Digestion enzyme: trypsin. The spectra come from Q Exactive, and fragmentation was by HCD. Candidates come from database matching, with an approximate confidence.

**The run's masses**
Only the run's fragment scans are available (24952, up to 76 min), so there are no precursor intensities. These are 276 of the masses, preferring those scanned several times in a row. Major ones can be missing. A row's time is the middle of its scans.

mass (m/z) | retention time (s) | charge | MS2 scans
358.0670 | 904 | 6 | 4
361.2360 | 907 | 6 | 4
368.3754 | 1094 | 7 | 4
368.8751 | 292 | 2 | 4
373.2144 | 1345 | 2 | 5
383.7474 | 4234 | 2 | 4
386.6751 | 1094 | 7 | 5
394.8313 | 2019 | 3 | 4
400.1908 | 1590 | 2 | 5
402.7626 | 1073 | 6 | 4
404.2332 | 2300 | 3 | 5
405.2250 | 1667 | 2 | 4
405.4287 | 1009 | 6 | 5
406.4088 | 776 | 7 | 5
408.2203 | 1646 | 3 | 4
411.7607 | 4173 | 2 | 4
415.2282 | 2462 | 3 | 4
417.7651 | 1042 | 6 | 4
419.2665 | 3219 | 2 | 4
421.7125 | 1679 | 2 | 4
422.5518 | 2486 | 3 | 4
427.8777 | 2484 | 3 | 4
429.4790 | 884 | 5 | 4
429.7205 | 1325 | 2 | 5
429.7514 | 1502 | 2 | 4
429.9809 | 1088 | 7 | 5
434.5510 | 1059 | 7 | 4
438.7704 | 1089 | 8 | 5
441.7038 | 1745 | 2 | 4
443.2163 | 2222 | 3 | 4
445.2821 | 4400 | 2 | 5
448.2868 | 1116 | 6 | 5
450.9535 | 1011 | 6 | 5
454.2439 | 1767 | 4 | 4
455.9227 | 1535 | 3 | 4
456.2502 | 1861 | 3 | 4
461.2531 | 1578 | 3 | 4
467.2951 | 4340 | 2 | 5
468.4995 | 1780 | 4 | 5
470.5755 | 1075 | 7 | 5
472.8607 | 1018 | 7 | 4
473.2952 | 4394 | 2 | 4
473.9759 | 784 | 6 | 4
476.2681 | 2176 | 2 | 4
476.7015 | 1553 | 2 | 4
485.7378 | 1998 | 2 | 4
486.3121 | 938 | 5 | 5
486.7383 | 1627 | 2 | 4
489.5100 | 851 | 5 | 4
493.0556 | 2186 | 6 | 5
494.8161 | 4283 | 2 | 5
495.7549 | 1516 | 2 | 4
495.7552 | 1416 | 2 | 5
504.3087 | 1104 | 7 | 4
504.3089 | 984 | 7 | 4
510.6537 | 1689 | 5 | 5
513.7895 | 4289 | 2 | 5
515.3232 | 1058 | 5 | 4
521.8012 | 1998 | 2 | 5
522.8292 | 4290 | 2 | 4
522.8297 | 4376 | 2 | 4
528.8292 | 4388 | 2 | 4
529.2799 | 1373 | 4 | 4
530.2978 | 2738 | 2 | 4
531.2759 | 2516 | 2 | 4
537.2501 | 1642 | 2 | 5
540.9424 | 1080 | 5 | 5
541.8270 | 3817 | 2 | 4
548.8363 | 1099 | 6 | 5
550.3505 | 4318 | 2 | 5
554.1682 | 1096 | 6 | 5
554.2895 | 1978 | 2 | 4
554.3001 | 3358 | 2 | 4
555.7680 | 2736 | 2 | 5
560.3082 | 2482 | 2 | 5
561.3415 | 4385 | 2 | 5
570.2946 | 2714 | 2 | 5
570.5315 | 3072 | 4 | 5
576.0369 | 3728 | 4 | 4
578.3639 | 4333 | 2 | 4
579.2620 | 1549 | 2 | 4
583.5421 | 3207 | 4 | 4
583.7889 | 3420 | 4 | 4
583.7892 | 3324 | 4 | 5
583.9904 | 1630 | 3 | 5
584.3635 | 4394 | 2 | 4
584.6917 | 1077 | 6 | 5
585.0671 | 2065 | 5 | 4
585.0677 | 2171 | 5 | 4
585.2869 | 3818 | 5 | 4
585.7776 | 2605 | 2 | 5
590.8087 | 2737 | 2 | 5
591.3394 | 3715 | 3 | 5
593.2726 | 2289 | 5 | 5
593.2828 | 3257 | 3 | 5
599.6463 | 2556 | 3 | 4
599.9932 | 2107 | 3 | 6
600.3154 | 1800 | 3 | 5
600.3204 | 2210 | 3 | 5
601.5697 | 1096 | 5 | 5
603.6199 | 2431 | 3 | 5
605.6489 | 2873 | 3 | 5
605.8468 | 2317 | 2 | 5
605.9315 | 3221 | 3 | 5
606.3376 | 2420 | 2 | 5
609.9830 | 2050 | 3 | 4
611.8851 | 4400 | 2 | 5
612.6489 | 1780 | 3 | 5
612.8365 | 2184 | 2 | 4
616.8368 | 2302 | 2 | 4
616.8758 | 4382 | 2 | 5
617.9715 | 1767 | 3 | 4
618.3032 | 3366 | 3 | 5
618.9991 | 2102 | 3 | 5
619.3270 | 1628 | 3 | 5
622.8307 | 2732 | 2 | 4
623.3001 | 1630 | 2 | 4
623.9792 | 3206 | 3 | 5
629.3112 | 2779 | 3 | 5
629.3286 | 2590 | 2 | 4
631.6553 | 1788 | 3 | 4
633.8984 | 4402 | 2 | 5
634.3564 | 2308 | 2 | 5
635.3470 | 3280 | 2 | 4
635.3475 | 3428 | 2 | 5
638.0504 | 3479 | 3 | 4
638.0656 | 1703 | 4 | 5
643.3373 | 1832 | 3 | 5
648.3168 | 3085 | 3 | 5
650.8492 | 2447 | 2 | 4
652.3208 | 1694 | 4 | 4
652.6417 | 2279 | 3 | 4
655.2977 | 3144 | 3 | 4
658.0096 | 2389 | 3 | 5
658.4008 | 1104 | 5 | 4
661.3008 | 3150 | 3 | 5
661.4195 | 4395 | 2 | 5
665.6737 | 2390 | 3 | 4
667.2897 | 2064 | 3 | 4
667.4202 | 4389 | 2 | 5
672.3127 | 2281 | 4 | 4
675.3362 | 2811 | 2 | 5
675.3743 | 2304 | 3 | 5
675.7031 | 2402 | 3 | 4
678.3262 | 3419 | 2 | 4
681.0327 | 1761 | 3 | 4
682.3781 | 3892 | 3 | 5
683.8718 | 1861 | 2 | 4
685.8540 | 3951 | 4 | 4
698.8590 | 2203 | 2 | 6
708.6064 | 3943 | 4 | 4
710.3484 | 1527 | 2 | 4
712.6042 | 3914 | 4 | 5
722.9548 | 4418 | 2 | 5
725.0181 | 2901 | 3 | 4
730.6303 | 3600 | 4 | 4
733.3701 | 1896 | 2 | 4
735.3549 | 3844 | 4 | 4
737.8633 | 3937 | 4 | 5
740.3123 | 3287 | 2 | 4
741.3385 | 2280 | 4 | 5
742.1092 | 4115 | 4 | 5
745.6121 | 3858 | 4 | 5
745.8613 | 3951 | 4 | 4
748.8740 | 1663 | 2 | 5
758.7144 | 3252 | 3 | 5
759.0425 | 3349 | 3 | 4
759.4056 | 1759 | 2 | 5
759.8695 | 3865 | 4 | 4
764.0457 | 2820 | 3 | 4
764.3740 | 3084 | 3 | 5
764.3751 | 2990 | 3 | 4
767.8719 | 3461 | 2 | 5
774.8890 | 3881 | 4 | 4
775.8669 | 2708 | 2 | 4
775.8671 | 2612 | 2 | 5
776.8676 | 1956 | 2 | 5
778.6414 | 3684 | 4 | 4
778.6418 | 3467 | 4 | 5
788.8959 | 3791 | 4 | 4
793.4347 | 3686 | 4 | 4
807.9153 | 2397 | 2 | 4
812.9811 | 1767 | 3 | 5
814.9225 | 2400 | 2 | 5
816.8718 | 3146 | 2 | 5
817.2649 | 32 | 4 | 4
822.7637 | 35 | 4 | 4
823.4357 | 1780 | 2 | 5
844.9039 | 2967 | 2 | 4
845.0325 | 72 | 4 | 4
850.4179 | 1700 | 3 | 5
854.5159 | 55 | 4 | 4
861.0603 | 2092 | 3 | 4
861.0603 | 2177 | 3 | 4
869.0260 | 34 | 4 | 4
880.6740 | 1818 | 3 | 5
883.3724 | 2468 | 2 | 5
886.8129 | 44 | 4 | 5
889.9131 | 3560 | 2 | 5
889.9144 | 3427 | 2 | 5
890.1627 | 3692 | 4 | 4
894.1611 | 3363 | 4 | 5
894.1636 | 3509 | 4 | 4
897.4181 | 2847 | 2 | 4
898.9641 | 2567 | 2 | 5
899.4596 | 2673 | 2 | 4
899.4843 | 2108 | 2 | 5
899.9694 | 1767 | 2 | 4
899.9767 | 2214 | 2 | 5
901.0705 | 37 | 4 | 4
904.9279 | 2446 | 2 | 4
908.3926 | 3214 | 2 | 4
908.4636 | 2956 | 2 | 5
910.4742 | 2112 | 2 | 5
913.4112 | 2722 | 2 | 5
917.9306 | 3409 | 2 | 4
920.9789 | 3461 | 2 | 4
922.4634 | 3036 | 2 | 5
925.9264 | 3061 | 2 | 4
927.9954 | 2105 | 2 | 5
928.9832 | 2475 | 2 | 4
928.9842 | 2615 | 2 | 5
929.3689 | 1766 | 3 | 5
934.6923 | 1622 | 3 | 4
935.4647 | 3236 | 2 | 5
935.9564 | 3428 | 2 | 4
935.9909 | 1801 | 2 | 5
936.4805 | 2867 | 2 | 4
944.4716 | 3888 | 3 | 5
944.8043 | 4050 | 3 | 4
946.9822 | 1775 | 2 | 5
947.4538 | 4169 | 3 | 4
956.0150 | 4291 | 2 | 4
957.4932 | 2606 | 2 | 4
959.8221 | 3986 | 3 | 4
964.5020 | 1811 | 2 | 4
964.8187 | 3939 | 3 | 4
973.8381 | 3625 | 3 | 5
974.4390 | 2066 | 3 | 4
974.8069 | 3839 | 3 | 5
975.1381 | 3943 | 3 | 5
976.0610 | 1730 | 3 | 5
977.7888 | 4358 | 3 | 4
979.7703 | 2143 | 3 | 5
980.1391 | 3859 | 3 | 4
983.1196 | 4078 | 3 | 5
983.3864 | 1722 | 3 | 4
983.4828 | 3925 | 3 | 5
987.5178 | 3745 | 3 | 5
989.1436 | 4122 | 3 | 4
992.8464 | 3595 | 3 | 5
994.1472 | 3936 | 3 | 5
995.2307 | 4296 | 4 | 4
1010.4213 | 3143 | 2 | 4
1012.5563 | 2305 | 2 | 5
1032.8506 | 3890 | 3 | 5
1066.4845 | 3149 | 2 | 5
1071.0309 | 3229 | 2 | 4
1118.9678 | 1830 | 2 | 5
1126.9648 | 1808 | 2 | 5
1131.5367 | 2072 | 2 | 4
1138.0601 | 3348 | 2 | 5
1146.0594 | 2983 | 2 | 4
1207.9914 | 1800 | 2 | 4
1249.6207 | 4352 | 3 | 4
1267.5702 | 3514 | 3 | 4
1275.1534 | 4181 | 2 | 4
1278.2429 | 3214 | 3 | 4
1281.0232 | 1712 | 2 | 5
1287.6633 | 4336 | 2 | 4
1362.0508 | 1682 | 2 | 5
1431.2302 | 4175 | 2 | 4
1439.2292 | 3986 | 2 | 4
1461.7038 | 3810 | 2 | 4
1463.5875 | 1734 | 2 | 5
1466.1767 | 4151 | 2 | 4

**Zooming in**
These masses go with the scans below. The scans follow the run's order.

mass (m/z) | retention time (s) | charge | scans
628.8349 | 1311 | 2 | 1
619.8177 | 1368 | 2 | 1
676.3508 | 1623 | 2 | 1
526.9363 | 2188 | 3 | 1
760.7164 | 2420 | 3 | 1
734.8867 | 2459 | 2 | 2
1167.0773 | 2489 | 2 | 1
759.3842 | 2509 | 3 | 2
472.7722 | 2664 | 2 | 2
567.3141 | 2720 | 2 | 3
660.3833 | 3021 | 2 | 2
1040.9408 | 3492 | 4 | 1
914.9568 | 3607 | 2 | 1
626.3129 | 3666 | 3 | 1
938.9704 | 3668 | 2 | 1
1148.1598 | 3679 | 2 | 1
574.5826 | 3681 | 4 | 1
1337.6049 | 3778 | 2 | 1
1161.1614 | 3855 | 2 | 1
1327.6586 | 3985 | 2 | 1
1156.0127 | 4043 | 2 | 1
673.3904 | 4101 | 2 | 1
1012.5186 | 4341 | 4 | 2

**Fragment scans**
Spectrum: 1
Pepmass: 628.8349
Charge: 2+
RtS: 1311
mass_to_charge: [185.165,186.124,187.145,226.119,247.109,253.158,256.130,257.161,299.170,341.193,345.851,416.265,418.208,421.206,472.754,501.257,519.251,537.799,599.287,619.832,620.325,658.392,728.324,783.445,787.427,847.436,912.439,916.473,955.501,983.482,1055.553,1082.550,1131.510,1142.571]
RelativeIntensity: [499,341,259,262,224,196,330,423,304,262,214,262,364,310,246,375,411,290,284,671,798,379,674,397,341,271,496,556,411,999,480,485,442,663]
Potential peptides:
- PSREEELAAVR, probability 99%
Marked peaks:
y4+ 416.265
y6+ 658.392
y7+ 787.427
y8+ 916.473
b3+ 341.193
b5+ 599.287
b6+ 728.324
b7++ 421.206
b8+ 912.439
b9+ 983.482
b10+ 1082.550
y2-NH3+ 257.161
y9-NH3+ 1055.553
y10-NH3+ 1142.571
p-H2O++ 619.832
p-NH3++ 620.325

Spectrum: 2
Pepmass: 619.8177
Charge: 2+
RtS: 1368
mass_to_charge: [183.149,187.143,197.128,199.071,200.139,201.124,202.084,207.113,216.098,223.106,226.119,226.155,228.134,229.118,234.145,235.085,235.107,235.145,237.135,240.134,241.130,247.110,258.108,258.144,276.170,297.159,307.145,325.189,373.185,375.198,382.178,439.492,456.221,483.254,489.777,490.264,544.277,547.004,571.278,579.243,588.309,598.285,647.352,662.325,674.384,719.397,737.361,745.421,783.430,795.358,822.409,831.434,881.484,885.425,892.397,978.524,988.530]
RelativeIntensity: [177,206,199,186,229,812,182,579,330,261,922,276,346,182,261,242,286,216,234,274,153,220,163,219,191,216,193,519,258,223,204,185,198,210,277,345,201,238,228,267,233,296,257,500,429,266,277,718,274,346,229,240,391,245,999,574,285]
Potential peptides: no reliable match

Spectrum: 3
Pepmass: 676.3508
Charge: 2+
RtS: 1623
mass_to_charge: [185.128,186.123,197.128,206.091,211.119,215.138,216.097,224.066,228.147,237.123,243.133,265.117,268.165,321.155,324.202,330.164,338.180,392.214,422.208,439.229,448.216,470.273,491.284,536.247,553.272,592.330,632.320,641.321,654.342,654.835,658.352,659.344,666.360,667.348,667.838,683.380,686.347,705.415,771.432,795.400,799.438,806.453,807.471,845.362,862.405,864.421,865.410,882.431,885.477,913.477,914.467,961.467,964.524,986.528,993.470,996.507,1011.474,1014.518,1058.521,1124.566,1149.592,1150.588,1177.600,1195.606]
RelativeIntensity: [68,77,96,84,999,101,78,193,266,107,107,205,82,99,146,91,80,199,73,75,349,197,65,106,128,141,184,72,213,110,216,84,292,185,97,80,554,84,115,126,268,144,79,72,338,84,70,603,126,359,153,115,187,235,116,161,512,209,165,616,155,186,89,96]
Potential peptides:
- IRAESEAKQ(+0.98)YR, probability 50%
- LRAESEAKQ(+0.98)YR, probability 50%
The sequence fits with Ile and with Leu.
Marked peaks for the leading candidate:
y2+ 338.180
y5+ 666.360
y6+ 795.400
y7+ 882.431
y8+ 1011.474
b4+ 470.273
b6+ 686.347
b8+ 885.477
b9+ 1014.518
b10+ 1177.600
y2-NH3+ 321.155
y7-H2O+ 864.421
y7-NH3+ 865.410
y8-H2O+ 993.470
b3-NH3+ 324.202
b9-H2O+ 996.507
a6+ 658.352
a9+ 986.528
a10+ 1149.592
p-H2O++ 667.348
p-NH3++ 667.838
a10+ isotope 1150.588

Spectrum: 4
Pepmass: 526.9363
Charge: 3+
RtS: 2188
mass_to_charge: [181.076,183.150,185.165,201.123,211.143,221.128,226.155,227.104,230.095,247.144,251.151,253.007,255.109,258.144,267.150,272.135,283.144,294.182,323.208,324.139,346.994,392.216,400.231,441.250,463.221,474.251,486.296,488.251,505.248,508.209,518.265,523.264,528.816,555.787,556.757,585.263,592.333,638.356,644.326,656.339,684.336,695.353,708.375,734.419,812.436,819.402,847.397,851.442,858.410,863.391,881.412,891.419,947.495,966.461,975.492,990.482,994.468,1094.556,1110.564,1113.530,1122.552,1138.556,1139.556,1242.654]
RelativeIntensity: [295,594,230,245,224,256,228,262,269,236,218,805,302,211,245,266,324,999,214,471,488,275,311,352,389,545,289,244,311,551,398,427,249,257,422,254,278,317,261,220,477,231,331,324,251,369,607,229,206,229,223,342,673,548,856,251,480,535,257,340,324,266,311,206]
Potential peptides:
- YKDRPESVYFFK, probability 90%
Marked peaks:
y2+ 294.182
y3+ 441.250
y3++ 221.128
y10++ 644.326
y11++ 708.375
b8+ 975.492
b8++ 488.251
b9+ 1138.556
b7-H2O+ 858.410
a8+ 947.495
a9+ 1110.564
b9+ isotope 1139.556

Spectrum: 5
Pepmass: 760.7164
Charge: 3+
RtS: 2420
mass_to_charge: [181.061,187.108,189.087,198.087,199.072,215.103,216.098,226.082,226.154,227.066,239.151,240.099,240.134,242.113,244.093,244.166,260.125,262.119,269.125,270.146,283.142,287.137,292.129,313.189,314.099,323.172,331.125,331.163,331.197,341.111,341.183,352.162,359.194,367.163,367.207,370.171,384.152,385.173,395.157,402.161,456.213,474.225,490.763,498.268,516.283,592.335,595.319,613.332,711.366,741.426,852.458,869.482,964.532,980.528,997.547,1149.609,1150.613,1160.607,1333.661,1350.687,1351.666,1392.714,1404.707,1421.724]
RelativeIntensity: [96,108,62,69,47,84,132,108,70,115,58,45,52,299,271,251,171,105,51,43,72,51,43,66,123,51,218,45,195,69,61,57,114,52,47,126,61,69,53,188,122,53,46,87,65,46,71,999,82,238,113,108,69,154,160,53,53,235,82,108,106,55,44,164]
Potential peptides:
- ASQDVSTAVAW(+3.99)YQQKPGQSPK, probability 90%
Marked peaks:
y2+ 244.166
y3+ 331.197
y5+ 516.283
y6+ 613.332
y7+ 741.426
y8+ 869.482
y9+ 997.547
y10+ 1160.607
y11+ 1350.687
y12+ 1421.724
y12++ 711.366
b3+ 287.137
b4+ 402.161
y2-H2O+ 226.154
y3-H2O+ 313.189
y5-H2O+ 498.268
y6-H2O+ 595.319
y8-NH3+ 852.458
y9-NH3+ 980.528
y9-NH3++ 490.763
y11-NH3+ 1333.661
y12-NH3+ 1404.707
b3-H2O+ 269.125
b4-H2O+ 384.152
int(VS) 187.108
int(ST) 189.087
int(SQ-H2O) 198.087
int(DV) 215.103
int(SQ) 216.098
int(STA-H2O) 242.113
int(QD) 244.093
int(STA) 260.125
int(AW(+3.99)) 262.119
int(PGQ) 283.142
int(YQ) 292.129
int(SQD) 331.125
int(VSTA) 359.194
int(PGQS) 370.171

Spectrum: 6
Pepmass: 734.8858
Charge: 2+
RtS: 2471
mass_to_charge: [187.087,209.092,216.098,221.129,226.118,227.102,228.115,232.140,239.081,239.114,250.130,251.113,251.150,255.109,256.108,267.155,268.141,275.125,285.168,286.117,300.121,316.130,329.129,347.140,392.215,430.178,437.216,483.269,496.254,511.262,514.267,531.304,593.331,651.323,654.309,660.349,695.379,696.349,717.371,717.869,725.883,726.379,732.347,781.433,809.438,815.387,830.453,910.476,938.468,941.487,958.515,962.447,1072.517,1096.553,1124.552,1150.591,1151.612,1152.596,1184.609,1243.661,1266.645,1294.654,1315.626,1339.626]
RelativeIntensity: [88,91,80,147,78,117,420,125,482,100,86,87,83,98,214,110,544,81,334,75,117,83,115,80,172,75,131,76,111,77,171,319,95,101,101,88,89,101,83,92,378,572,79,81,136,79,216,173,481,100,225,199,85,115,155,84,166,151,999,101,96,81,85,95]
Potential peptides:
- QRPEQGLEWIGR, probability 99%
Marked peaks:
y2+ 232.140
y4+ 531.304
y5+ 660.349
y7+ 830.453
y8+ 958.515
y10+ 1184.609
b2+ 285.168
b4+ 511.262
b6+ 696.349
b7+ 809.438
b8+ 938.468
b9+ 1124.552
b11+ 1294.654
y8-NH3+ 941.487
b2-H2O+ 267.155
b2-NH3+ 268.141
a4+ 483.269
a7+ 781.433
a8+ 910.476
a9+ 1096.553
p-H2O++ 725.883
p-NH3++ 726.379
int(PE-H2O) 209.092
int(PE) 227.102
int(EW) 316.130
int(PEQGLE) 654.309

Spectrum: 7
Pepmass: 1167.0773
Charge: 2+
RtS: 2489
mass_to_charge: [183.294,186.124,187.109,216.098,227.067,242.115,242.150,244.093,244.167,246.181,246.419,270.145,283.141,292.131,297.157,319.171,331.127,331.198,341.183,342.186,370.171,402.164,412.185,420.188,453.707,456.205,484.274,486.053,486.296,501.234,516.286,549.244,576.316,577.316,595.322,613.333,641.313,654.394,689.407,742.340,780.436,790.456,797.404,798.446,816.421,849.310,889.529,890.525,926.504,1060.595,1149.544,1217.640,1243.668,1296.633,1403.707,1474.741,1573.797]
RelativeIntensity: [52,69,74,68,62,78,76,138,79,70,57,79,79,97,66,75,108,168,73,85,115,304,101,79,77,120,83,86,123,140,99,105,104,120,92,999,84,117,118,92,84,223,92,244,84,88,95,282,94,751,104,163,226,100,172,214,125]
Against scan 5, this peptide measures about 53.01 Da heavier. Recurring here: scan 5's b4+, y2+, y3+, y5+ and y6+. Shifted by that mass: scan 5's y11+ to 1403.707, y12+ to 1474.741.
Potential peptides:
- ASQDVSTAVAWYQQK(+57.02)PGQSPK, probability 90%
Marked peaks:
y2+ 244.167
y3+ 331.198
y5+ 516.286
y6+ 613.333
y7+ 798.446
y8+ 926.504
y10+ 1217.640
y11+ 1403.707
y12+ 1474.741
y13+ 1573.797
b4+ 402.164
b5+ 501.234
y6-H2O+ 595.322
y7-H2O+ 780.436
b8-H2O+ 742.340
int(AVA) 242.150
int(PGQ) 283.141
int(SQD) 331.127
int(PGQS) 370.171
int(YQQ) 420.188
int(AWYQ) 549.244

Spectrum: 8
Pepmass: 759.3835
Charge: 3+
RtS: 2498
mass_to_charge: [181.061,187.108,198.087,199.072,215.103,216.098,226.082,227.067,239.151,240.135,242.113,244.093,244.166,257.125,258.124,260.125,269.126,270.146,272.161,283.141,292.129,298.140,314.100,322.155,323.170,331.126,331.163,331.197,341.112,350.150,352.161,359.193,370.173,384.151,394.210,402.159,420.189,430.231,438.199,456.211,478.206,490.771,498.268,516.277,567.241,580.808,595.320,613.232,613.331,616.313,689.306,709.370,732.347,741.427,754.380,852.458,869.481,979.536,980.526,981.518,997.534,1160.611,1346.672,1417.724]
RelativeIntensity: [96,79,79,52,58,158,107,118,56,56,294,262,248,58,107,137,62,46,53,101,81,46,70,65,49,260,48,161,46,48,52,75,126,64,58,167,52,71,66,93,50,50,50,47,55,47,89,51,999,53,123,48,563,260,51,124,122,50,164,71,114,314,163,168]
Relative to scan 7, this peptide measures about 57.01 Da lighter. Recurring here: scan 7's b4+, y2+, y3+, y5+ and y6+. Moved by the same mass: scan 7's y7+ to 741.427, y8+ to 869.481, y10+ to 1160.611, y11+ to 1346.672, y12+ to 1417.724.
Potential peptides:
- ASQDVSTAVAWYQQKPGQSPK, probability 99%
Marked peaks:
y2+ 244.166
y3+ 331.197
y5+ 516.277
y6+ 613.331
y7+ 741.427
y8+ 869.481
y9+ 997.534
y10+ 1160.611
y10++ 580.808
y11+ 1346.672
y12+ 1417.724
y12++ 709.370
b4+ 402.159
b7+ 689.306
y5-H2O+ 498.268
y6-H2O+ 595.320
y8-NH3+ 852.458
y9-H2O+ 979.536
y9-NH3+ 980.526
y9-NH3++ 490.771
b3-H2O+ 269.126
b4-H2O+ 384.151
int(VS) 187.108
int(SQ-H2O) 198.087
int(DV) 215.103
int(SQ) 216.098
int(STA-H2O) 242.113
int(QD) 244.093
int(QQ) 257.125
int(AW) 258.124
int(STA) 260.125
int(TAV) 272.161
int(PGQ) 283.141
int(YQ) 292.129
int(WY-CO) 322.155
int(SQD) 331.126
int(WY) 350.150
int(VSTA) 359.193
int(PGQS) 370.173
int(YQQ) 420.189
int(WYQ) 478.206

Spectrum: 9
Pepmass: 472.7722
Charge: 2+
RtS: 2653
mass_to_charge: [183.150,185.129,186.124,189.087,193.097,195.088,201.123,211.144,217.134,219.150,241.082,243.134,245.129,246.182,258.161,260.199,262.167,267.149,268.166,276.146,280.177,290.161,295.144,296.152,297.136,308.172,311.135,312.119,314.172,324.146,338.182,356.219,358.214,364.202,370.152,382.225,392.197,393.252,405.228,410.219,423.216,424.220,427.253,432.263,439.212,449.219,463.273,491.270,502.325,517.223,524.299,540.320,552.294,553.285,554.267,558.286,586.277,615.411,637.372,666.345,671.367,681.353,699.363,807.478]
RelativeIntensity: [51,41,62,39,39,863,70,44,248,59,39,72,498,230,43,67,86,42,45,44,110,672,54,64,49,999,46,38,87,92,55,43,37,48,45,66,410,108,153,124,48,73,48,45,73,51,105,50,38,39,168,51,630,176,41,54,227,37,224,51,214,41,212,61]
Potential peptides:
- HGIPFFVK, probability 99%
Marked peaks:
y2+ 246.182
y3+ 393.252
y4+ 540.320
y5+ 637.372
y7+ 807.478
b2+ 195.088
b3+ 308.172
b4+ 405.228
b5+ 552.294
b6+ 699.363
b3-H2O+ 290.161
b6-H2O+ 681.353
a3+ 280.177
a5+ 524.299
a6+ 671.367
int(IP-CO) 183.150
int(IP) 211.144
int(PF-CO) 217.134
int(PF) 245.129
int(FF-CO) 267.149
int(GIP) 268.166
int(FF) 295.144
int(IPF) 358.214
int(PFF) 392.197

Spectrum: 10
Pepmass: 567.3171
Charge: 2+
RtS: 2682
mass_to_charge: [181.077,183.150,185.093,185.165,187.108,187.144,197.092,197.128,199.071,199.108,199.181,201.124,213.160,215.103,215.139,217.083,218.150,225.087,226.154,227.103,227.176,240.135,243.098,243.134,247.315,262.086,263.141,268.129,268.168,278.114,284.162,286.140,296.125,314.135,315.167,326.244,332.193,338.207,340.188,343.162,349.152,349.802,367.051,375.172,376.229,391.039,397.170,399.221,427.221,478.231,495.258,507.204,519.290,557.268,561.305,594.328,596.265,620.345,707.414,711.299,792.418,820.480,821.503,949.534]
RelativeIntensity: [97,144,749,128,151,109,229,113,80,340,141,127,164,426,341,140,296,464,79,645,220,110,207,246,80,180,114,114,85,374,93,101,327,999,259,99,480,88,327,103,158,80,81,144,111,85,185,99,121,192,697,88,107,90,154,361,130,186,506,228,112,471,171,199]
Potential peptides:
- SPQ(+0.98)LLVYNAK, probability 99%
Marked peaks:
y2+ 218.150
y3+ 332.193
y4+ 495.258
y5+ 594.328
y6+ 707.414
y7+ 820.480
y8+ 949.534
b2+ 185.093
b3+ 314.135
b4+ 427.221
y2-NH3+ 201.124
y3-NH3+ 315.167
y4-NH3+ 478.231
b3-H2O+ 296.125
a3+ 286.140
int(LV-CO) 185.165
int(PQ(+0.98)-CO) 199.108
int(LL-CO) 199.181
int(LV) 213.160
int(Q(+0.98)L-CO) 215.139
int(PQ(+0.98)) 227.103
int(LL) 227.176
int(Q(+0.98)L) 243.134
int(VY) 263.141
int(YN) 278.114
int(LLV) 326.244
int(PQ(+0.98)L) 340.188
int(YNA) 349.152

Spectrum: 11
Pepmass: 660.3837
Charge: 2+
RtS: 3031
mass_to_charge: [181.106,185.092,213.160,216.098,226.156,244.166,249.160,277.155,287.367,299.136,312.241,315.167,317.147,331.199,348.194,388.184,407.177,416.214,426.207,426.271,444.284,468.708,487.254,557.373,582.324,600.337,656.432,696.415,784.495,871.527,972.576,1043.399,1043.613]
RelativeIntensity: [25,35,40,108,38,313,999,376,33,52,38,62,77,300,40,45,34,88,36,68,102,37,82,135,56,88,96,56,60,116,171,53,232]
Potential peptides:
- YLATSQVLLSPK, probability 99%
Marked peaks:
y2+ 244.166
y3+ 331.199
y4+ 444.284
y5+ 557.373
y6+ 656.432
y7+ 784.495
y8+ 871.527
y9+ 972.576
y10+ 1043.613
b2+ 277.155
b3+ 348.194
y2-H2O+ 226.156
y4-H2O+ 426.271
a2+ 249.160
int(SP) 185.092
int(VL) 213.160
int(SQ) 216.098
int(TSQ-H2O) 299.136
int(SQV) 315.167
int(TSQ) 317.147
int(ATSQ) 388.184
int(TSQV) 416.214

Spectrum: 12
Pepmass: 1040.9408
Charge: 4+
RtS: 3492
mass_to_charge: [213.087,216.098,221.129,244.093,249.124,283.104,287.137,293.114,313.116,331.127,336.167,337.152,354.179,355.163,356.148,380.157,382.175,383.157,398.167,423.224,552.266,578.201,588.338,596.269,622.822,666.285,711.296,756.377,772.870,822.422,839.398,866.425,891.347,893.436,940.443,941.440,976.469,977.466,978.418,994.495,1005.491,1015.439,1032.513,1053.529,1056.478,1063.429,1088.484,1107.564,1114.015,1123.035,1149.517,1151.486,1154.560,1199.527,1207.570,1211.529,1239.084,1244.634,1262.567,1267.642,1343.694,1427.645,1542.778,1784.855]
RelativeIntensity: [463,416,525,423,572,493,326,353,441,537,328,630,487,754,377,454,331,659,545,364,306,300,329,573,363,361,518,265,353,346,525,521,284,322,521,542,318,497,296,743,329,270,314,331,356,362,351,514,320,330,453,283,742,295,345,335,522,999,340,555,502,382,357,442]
Potential peptides:
- FTSQDSPDGQYENSEGGWM(+15.99)EDYDYVHLQGKEEFEK, probability 90%
Marked peaks:
y3+ 423.224
y4+ 552.266
y7+ 866.425
y8+ 994.495
y9+ 1107.564
y10+ 1244.634
y10++ 622.822
y11+ 1343.694
y14+ 1784.855
y17++ 1088.484
b2+ 249.124
b6+ 666.285
b10+ 1063.429
y8-H2O+ 976.469
y8-NH3+ 977.466
y15-H2O++ 941.440
y17-CH4SO++ 1056.478
a2+ 221.129
int(EGG) 244.093
int(SQD-H2O) 313.116
int(SQD) 331.127
int(PDGQ) 398.167

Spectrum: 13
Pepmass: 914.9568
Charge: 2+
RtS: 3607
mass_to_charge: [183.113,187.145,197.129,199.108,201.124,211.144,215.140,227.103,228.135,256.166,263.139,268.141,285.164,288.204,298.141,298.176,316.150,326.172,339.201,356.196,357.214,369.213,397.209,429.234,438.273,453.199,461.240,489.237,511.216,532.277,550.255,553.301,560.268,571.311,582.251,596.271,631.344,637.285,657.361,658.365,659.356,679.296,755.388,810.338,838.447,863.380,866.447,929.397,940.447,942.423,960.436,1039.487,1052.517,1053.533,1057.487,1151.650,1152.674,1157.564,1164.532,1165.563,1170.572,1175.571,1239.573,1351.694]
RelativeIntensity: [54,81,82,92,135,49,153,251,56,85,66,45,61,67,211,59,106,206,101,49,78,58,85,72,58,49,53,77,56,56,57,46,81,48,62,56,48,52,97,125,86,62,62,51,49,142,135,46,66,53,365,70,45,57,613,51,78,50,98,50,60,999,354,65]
Potential peptides:
- APQ(+0.98)VYVLPPPEEEMTK, probability 95%
Marked peaks:
y5+ 637.285
y7+ 863.380
y8+ 960.436
y9+ 1057.487
y10+ 1170.572
b3+ 298.141
b4+ 397.209
b5+ 560.268
y8-H2O+ 942.423
y9-H2O+ 1039.487
b7-NH3+ 755.388
a4+ 369.213
a5+ 532.277
int(PQ(+0.98)V) 326.172
int(PPEE) 453.199
int(PQ(+0.98)VY) 489.237
int(PPPEE) 550.255
int(PPPEEE) 679.296

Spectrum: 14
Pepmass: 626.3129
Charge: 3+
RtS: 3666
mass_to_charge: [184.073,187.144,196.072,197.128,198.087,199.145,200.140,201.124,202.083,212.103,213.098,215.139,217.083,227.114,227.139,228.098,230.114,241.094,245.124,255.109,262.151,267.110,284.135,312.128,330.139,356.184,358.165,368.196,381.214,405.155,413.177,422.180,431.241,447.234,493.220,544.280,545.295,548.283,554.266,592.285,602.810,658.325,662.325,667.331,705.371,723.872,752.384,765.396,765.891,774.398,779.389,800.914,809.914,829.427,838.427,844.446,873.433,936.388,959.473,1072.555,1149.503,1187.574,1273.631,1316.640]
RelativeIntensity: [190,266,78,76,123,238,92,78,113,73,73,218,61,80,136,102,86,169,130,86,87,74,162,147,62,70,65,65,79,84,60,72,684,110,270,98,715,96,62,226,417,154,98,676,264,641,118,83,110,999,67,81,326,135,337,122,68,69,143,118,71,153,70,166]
Potential peptides:
- GGSGATLEDLDRLVAC(+57.02)SR, probability 99%
Marked peaks:
y2+ 262.151
y3+ 422.180
y4+ 493.220
y5+ 592.285
y6+ 705.371
y7++ 431.241
y9++ 545.295
y10++ 602.810
y11++ 667.331
y12++ 723.872
y13++ 774.398
y14++ 809.914
y15++ 838.427
b3+ 202.083
b5+ 330.139
y2-NH3+ 245.124
y3-NH3+ 405.155
y7-NH3+ 844.446
y8-NH3+ 959.473
y9-NH3+ 1072.555
y10-NH3+ 1187.574
y11-NH3+ 1316.640
y11-H2O++ 658.325
y13-H2O++ 765.396
y13-NH3++ 765.891
y14-H2O++ 800.914
y15-H2O++ 829.427
y16-NH3++ 873.433
b3-H2O+ 184.073
b4-H2O+ 241.094
b5-H2O+ 312.128
b6-H2O+ 413.177
int(TL-CO) 187.144
int(TL-H2O) 197.128
int(GAT-H2O) 212.103
int(TL) 215.139
int(GAT) 230.114

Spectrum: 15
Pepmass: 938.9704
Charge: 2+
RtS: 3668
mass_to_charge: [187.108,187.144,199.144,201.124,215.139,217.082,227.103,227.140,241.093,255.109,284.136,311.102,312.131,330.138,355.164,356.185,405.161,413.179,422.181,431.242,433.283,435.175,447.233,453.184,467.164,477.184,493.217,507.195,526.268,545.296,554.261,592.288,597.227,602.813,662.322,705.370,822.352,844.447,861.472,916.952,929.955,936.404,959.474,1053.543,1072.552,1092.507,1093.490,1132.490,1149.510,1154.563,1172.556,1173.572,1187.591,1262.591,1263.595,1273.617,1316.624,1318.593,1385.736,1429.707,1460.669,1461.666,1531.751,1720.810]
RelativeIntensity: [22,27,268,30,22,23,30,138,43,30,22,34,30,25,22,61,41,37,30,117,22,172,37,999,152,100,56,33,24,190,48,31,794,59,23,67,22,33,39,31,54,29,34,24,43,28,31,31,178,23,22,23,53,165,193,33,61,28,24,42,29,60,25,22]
Same neutral mass as scan 14, in a different charge state and at about the same time. The peaks in common include scan 14's b5+, y3+, y4+, y5+, y6+, y9++ and y10++.
Potential peptides:
- GGSGATLEDLDRLVAC(+57.02)SR, probability 90%
Marked peaks:
y3+ 422.181
y4+ 493.217
y5+ 592.288
y6+ 705.370
y7+ 861.472
y9++ 545.296
y10++ 602.813
b5+ 330.138
b12+ 1172.556
y3-NH3+ 405.161
y7-NH3+ 844.447
y8-NH3+ 959.474
y9-NH3+ 1072.552
y10-NH3+ 1187.591
y11-NH3+ 1316.624
y12-NH3+ 1429.707
b4-H2O+ 241.093
b5-H2O+ 312.131
b6-H2O+ 413.179
b7-H2O+ 526.268
p-H2O++ 929.955

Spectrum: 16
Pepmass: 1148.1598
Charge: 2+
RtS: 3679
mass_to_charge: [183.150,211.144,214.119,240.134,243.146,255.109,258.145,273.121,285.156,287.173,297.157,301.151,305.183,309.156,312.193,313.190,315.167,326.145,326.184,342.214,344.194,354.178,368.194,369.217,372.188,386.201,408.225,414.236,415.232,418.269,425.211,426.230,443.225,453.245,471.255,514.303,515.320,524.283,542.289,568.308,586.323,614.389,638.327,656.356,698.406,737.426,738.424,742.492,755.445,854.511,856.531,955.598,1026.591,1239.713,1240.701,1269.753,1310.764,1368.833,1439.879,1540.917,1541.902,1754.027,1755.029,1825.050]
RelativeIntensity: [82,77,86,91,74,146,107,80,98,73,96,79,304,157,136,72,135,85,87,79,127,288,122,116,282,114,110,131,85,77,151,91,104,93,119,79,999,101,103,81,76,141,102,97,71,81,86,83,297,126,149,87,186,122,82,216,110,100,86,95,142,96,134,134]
Potential peptides:
- GGVSAVAGGVTAVGSAVVNKVPLTGK, probability 99%
Marked peaks:
y3+ 305.183
y4+ 418.269
y5+ 515.320
y6+ 614.389
y7+ 742.492
y8+ 856.531
y9+ 955.598
y13+ 1269.753
y14+ 1368.833
y15+ 1439.879
y16+ 1540.917
y19+ 1754.027
y20+ 1825.050
b3+ 214.119
b4+ 301.151
b5+ 372.188
b6+ 471.255
b7+ 542.289
y3-H2O+ 287.173
b5-H2O+ 354.178
b6-H2O+ 453.245
b7-H2O+ 524.283
b9-H2O+ 638.327
a5+ 344.194
a7+ 514.303
int(PL-CO) 183.150
int(PL) 211.144
int(VSA-H2O) 240.134
int(NK) 243.146
int(VSA) 258.145
int(VAGG) 285.156
int(PLT) 312.193
int(VVN) 313.190
int(GVSA) 315.167
int(VNK) 342.214
int(PLTG) 369.217
y19+ isotope 1755.029

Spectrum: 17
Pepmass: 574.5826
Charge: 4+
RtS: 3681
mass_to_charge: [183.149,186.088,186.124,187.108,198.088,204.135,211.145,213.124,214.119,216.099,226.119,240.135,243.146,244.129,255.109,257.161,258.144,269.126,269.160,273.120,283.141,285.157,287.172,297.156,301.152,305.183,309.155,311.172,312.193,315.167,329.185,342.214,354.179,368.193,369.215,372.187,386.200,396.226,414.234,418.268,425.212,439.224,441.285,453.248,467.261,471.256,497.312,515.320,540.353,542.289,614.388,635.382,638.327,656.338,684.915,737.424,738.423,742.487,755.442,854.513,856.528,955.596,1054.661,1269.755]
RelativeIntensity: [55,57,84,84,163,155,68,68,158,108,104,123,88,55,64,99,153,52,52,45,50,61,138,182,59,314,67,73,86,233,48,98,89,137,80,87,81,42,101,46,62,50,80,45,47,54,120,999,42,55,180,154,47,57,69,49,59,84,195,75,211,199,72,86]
Same neutral mass as scan 16, at another charge and at about the same time. The peaks in common include scan 16's y3+, y4+, y5+, y6+, y7+, y8+, y9+ and y13+.
Potential peptides:
- GGVSAVAGGVTAVGSAVVNKVPLTGK, probability 99%
Marked peaks:
y2+ 204.135
y3+ 305.183
y4+ 418.268
y5+ 515.320
y6+ 614.388
y7+ 742.487
y8+ 856.528
y9+ 955.596
y10+ 1054.661
y13+ 1269.755
y13++ 635.382
y14++ 684.915
b3+ 214.119
b4+ 301.152
b5+ 372.187
b6+ 471.256
b7+ 542.289
b9+ 656.338
y2-NH3+ 187.108
y3-H2O+ 287.172
y5-H2O+ 497.312
b4-H2O+ 283.141
b5-H2O+ 354.179
b6-H2O+ 453.248
b9-H2O+ 638.327
a3+ 186.124
int(PL-CO) 183.149
int(AGG) 186.088
int(GSA-H2O) 198.088
int(PL) 211.145
int(GSA) 216.099
int(GVS-H2O) 226.119
int(VSA-H2O) 240.135
int(NK) 243.146
int(GVS) 244.129
int(VSA) 258.144
int(VAGG) 285.157
int(PLT) 312.193
int(GVSA) 315.167
int(SAVA) 329.185
int(VNK) 342.214
int(PLTG) 369.215
int(VVNK) 441.285

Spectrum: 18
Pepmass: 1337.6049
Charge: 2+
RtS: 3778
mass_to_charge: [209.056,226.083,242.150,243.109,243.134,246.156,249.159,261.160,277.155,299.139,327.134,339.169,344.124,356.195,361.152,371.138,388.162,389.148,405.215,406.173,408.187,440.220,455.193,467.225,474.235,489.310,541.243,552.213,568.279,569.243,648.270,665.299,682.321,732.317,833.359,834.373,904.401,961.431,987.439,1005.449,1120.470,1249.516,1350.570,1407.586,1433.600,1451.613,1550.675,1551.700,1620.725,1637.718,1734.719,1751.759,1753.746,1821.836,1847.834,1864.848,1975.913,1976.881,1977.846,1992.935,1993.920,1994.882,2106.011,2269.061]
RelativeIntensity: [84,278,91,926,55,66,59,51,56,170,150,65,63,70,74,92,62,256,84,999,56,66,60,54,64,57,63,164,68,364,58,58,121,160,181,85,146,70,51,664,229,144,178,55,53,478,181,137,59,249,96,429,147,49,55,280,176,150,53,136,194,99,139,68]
Potential peptides:
- NQYYLQLNSVTTEDTATYYC(+57.02)AR, probability 99%
Marked peaks:
y2+ 246.156
y5+ 732.317
y6+ 833.359
y7+ 904.401
y8+ 1005.449
y9+ 1120.470
y10+ 1249.516
y11+ 1350.570
y12+ 1451.613
y13+ 1550.675
y14+ 1637.718
y15+ 1751.759
y16+ 1864.848
y18+ 2106.011
b2+ 243.109
b3+ 406.173
b4+ 569.243
b5+ 682.321
b19+ 2269.061
y8-H2O+ 987.439
y12-H2O+ 1433.600
y15-NH3+ 1734.719
y16-NH3+ 1847.834
b2-NH3+ 226.083
b3-H2O+ 388.162
b3-NH3+ 389.148
b4-NH3+ 552.213
b5-NH3+ 665.299
a4+ 541.243
int(LQ) 242.150
int(YL-CO) 249.159
int(YL) 277.155
int(YY-CO) 299.139
int(YY) 327.134
int(QLN) 356.195
int(YLQ) 405.215
int(YYL) 440.220
int(QYY) 455.193
int(QYYL) 568.279

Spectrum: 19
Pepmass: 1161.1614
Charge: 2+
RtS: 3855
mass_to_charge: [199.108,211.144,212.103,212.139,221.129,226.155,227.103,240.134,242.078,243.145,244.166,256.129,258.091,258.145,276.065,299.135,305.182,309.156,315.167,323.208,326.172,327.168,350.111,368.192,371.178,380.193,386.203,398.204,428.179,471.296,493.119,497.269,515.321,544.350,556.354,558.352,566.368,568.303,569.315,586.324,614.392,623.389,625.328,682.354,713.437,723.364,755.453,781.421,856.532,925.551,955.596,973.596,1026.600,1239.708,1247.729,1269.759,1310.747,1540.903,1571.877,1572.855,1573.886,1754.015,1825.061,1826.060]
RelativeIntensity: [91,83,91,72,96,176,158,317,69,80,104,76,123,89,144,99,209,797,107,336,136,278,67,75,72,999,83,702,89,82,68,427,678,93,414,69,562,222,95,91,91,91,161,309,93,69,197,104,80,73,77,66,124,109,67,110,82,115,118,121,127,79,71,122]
Relative to scan 16, this peptide measures about 26.00 Da heavier. Shared peaks include that scan's y5+, y6+, y8+, y9+, y13+, y16+, y19+ and y20+. Shifted by that mass: scan 16's b6+ to 497.269, b7+ to 568.303.
Potential peptides:
- (+26.02)-GGVSAVAGGVTAVGSAVVNKVPLTGK, probability 90%
Marked peaks:
y3+ 305.182
y5+ 515.321
y6+ 614.392
y8+ 856.532
y9+ 955.596
y13+ 1269.759
y16+ 1540.903
y19+ 1754.015
y20+ 1825.061
b3+ 240.134
b4+ 327.168
b5+ 398.204
b6+ 497.269
b7+ 568.303
b8+ 625.328
b9+ 682.354
b10+ 781.421
b4-H2O+ 309.156
b5-H2O+ 380.193
a3+ 212.139
int(PL) 211.144
int(NK) 243.145
int(VSA) 258.145
int(GVSA) 315.167
y20+ isotope 1826.060

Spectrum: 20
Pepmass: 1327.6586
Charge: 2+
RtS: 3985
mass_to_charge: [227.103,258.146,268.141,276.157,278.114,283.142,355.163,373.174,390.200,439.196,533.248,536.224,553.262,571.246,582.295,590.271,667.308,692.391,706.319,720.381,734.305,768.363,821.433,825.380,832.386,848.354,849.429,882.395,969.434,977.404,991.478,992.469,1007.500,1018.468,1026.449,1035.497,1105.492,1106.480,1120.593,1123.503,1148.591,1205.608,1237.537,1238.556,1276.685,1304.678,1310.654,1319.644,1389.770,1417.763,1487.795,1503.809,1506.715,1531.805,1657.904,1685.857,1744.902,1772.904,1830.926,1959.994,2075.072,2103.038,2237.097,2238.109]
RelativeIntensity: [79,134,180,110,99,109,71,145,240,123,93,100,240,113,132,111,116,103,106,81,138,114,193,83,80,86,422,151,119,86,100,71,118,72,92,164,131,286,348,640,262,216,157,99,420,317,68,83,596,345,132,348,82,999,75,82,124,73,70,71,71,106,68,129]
Potential peptides:
- (-17.03)-QRPGQGLEWIGVINPGSGGTNYNEK, probability 99%
Marked peaks:
y2+ 276.157
y3+ 390.200
y4+ 553.262
y5+ 667.308
y6+ 768.363
y7+ 825.380
y8+ 882.395
y9+ 969.434
y10+ 1026.449
y11+ 1123.503
y12+ 1237.537
y15+ 1506.715
b2+ 268.141
b7+ 720.381
b8+ 849.429
b9+ 1035.497
b10+ 1148.591
b11+ 1205.608
b12+ 1304.678
b13+ 1417.763
b14+ 1531.805
b16+ 1685.857
b17+ 1772.904
y2-H2O+ 258.146
y3-NH3+ 373.174
y11-H2O+ 1105.492
y11-NH3+ 1106.480
b5-NH3+ 533.248
b6-NH3+ 590.271
b8-NH3+ 832.386
b9-NH3+ 1018.468
a7+ 692.391
a8+ 821.433
a10+ 1120.593
a12+ 1276.685
a13+ 1389.770
a14+ 1503.809
int(NY) 278.114
int(PGQ) 283.142

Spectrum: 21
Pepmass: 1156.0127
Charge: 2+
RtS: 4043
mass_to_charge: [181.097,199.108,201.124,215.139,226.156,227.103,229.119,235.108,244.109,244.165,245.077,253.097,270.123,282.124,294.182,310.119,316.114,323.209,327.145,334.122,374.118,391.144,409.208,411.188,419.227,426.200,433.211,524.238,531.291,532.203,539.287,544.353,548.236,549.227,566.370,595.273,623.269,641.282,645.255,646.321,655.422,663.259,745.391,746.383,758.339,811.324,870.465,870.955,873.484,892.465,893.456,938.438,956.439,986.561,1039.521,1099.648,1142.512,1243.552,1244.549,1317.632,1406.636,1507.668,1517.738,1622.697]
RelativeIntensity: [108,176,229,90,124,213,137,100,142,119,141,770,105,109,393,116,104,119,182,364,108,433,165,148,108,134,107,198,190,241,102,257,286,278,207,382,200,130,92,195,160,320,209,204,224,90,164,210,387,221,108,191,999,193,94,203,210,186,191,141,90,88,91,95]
Potential peptides:
- WM(+15.99)GWINTYTGEPTYADDFK, probability 98%
Marked peaks:
y2+ 294.182
y3+ 409.208
y4+ 524.238
y5+ 595.273
y6+ 758.339
y8+ 956.439
y10+ 1142.512
y11+ 1243.552
y12+ 1406.636
y13+ 1507.668
b2+ 334.122
b3+ 391.144
y8-H2O+ 938.438
b2-CH4SO+ 270.123
b2-H2O+ 316.114
b3-CH4SO+ 327.145
int(PTYA) 433.211
int(PTYAD) 548.236
y11+ isotope 1244.549

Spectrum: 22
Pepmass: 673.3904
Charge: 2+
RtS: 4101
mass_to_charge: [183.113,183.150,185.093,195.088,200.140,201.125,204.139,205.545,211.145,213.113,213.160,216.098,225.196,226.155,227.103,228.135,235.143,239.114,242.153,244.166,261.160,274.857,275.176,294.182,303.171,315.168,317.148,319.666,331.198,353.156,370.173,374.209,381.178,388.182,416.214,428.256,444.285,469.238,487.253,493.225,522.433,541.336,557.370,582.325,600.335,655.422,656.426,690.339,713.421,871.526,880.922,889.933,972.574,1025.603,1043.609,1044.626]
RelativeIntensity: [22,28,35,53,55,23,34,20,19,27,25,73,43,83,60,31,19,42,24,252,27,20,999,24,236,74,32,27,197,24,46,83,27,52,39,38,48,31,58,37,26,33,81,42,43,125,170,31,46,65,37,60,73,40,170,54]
Against scan 11, this peptide measures about 26.01 Da heavier. Shared peaks include that scan's y2+, y3+, y4+, y5+, y8+, y9+ and y10+. Shifted by that mass: scan 11's b2+ to 303.171, b3+ to 374.209.
Potential peptides:
- (+26.02)-YLATSQVLLSPK, probability 85%
Marked peaks:
y2+ 244.166
y3+ 331.198
y4+ 444.285
y5+ 557.370
y8+ 871.526
y9+ 972.574
y10+ 1043.609
b2+ 303.171
b3+ 374.209
b6+ 690.339
y2-H2O+ 226.155
y10-H2O+ 1025.603
a2+ 275.176
int(LS-H2O) 183.113
int(SP) 185.093
int(QV-CO) 200.140
int(LS) 201.125
int(VL) 213.160
int(SQ) 216.098
int(QV) 228.135
int(SQV) 315.168
int(TSQ) 317.148
int(ATSQ) 388.182
int(TSQV) 416.214

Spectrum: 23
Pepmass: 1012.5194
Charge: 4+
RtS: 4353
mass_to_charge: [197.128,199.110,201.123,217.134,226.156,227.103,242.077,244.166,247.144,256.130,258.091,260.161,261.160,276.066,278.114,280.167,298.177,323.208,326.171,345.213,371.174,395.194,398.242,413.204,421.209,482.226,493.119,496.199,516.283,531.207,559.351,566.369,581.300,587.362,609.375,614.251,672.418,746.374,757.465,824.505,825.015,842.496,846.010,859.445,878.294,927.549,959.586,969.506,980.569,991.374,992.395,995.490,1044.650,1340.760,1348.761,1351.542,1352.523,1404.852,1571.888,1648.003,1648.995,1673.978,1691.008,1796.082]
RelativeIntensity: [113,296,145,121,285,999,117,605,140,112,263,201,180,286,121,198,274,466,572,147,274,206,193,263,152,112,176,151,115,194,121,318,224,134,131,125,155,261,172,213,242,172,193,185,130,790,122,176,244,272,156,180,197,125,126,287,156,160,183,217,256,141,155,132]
Potential peptides:
- DC(+57.02)GC(+57.02)KPC(+57.02)IC(+57.02)TVPEVSSVFIFPPK(+43.01)PKDVLTITLTPK, probability 20%
- DC(+57.02)GC(+57.02)KPC(+57.02)IC(+57.02)TVPEVSSVFIFPPKPK(+43.01)DVLTITLTPK, probability 15%
The fragments leave the site open.
Marked peaks for the leading candidate:
y2+ 244.166
y3+ 345.213
y5+ 559.351
y6+ 672.418
y15+ 1691.008
y15++ 846.010
y24++ 1348.761
b2+ 276.066
b4+ 493.119
b7+ 878.294
b8+ 991.374
b8++ 496.199
b11+ 1351.542
y2-H2O+ 226.156
y15-NH3+ 1673.978
int(TVP-H2O) 280.167
int(TVP) 298.177
int(VPE) 326.171
int(PC(+57.02)I) 371.174
int(PEVS) 413.204
int(SSVF) 421.209
int(PC(+57.02)IC(+57.02)) 531.207

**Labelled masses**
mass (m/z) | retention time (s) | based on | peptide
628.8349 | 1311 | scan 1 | PSREEELAAVR
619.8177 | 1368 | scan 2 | not assigned
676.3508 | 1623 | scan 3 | IRAESEAKQ(+0.98)YR (I or L uncertain)
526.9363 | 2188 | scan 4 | YKDRPESVYFFK
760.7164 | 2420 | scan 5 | ASQDVSTAVAW(+3.99)YQQKPGQSPK
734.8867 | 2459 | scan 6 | QRPEQGLEWIGR
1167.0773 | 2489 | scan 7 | ASQDVSTAVAWYQQK(+57.02)PGQSPK
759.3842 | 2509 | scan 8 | ASQDVSTAVAWYQQKPGQSPK
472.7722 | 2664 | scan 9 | HGIPFFVK
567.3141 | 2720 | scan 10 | SPQ(+0.98)LLVYNAK
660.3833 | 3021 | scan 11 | YLATSQVLLSPK
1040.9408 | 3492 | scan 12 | FTSQDSPDGQYENSEGGWM(+15.99)EDYDYVHLQGKEEFEK
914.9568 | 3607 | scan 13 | APQ(+0.98)VYVLPPPEEEMTK
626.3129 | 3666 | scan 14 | GGSGATLEDLDRLVAC(+57.02)SR
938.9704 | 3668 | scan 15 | GGSGATLEDLDRLVAC(+57.02)SR
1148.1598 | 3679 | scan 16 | GGVSAVAGGVTAVGSAVVNKVPLTGK
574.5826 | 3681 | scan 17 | GGVSAVAGGVTAVGSAVVNKVPLTGK
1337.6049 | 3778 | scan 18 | NQYYLQLNSVTTEDTATYYC(+57.02)AR
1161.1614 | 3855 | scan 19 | (+26.02)-GGVSAVAGGVTAVGSAVVNKVPLTGK
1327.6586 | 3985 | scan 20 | (-17.03)-QRPGQGLEWIGVINPGSGGTNYNEK
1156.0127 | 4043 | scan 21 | WM(+15.99)GWINTYTGEPTYADDFK
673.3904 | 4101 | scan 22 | (+26.02)-YLATSQVLLSPK
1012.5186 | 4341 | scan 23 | DC(+57.02)GC(+57.02)KPC(+57.02)IC(+57.02)TVPEVSSVFIFPPK(+43.01)PKDVLTITLTPK (only a guess)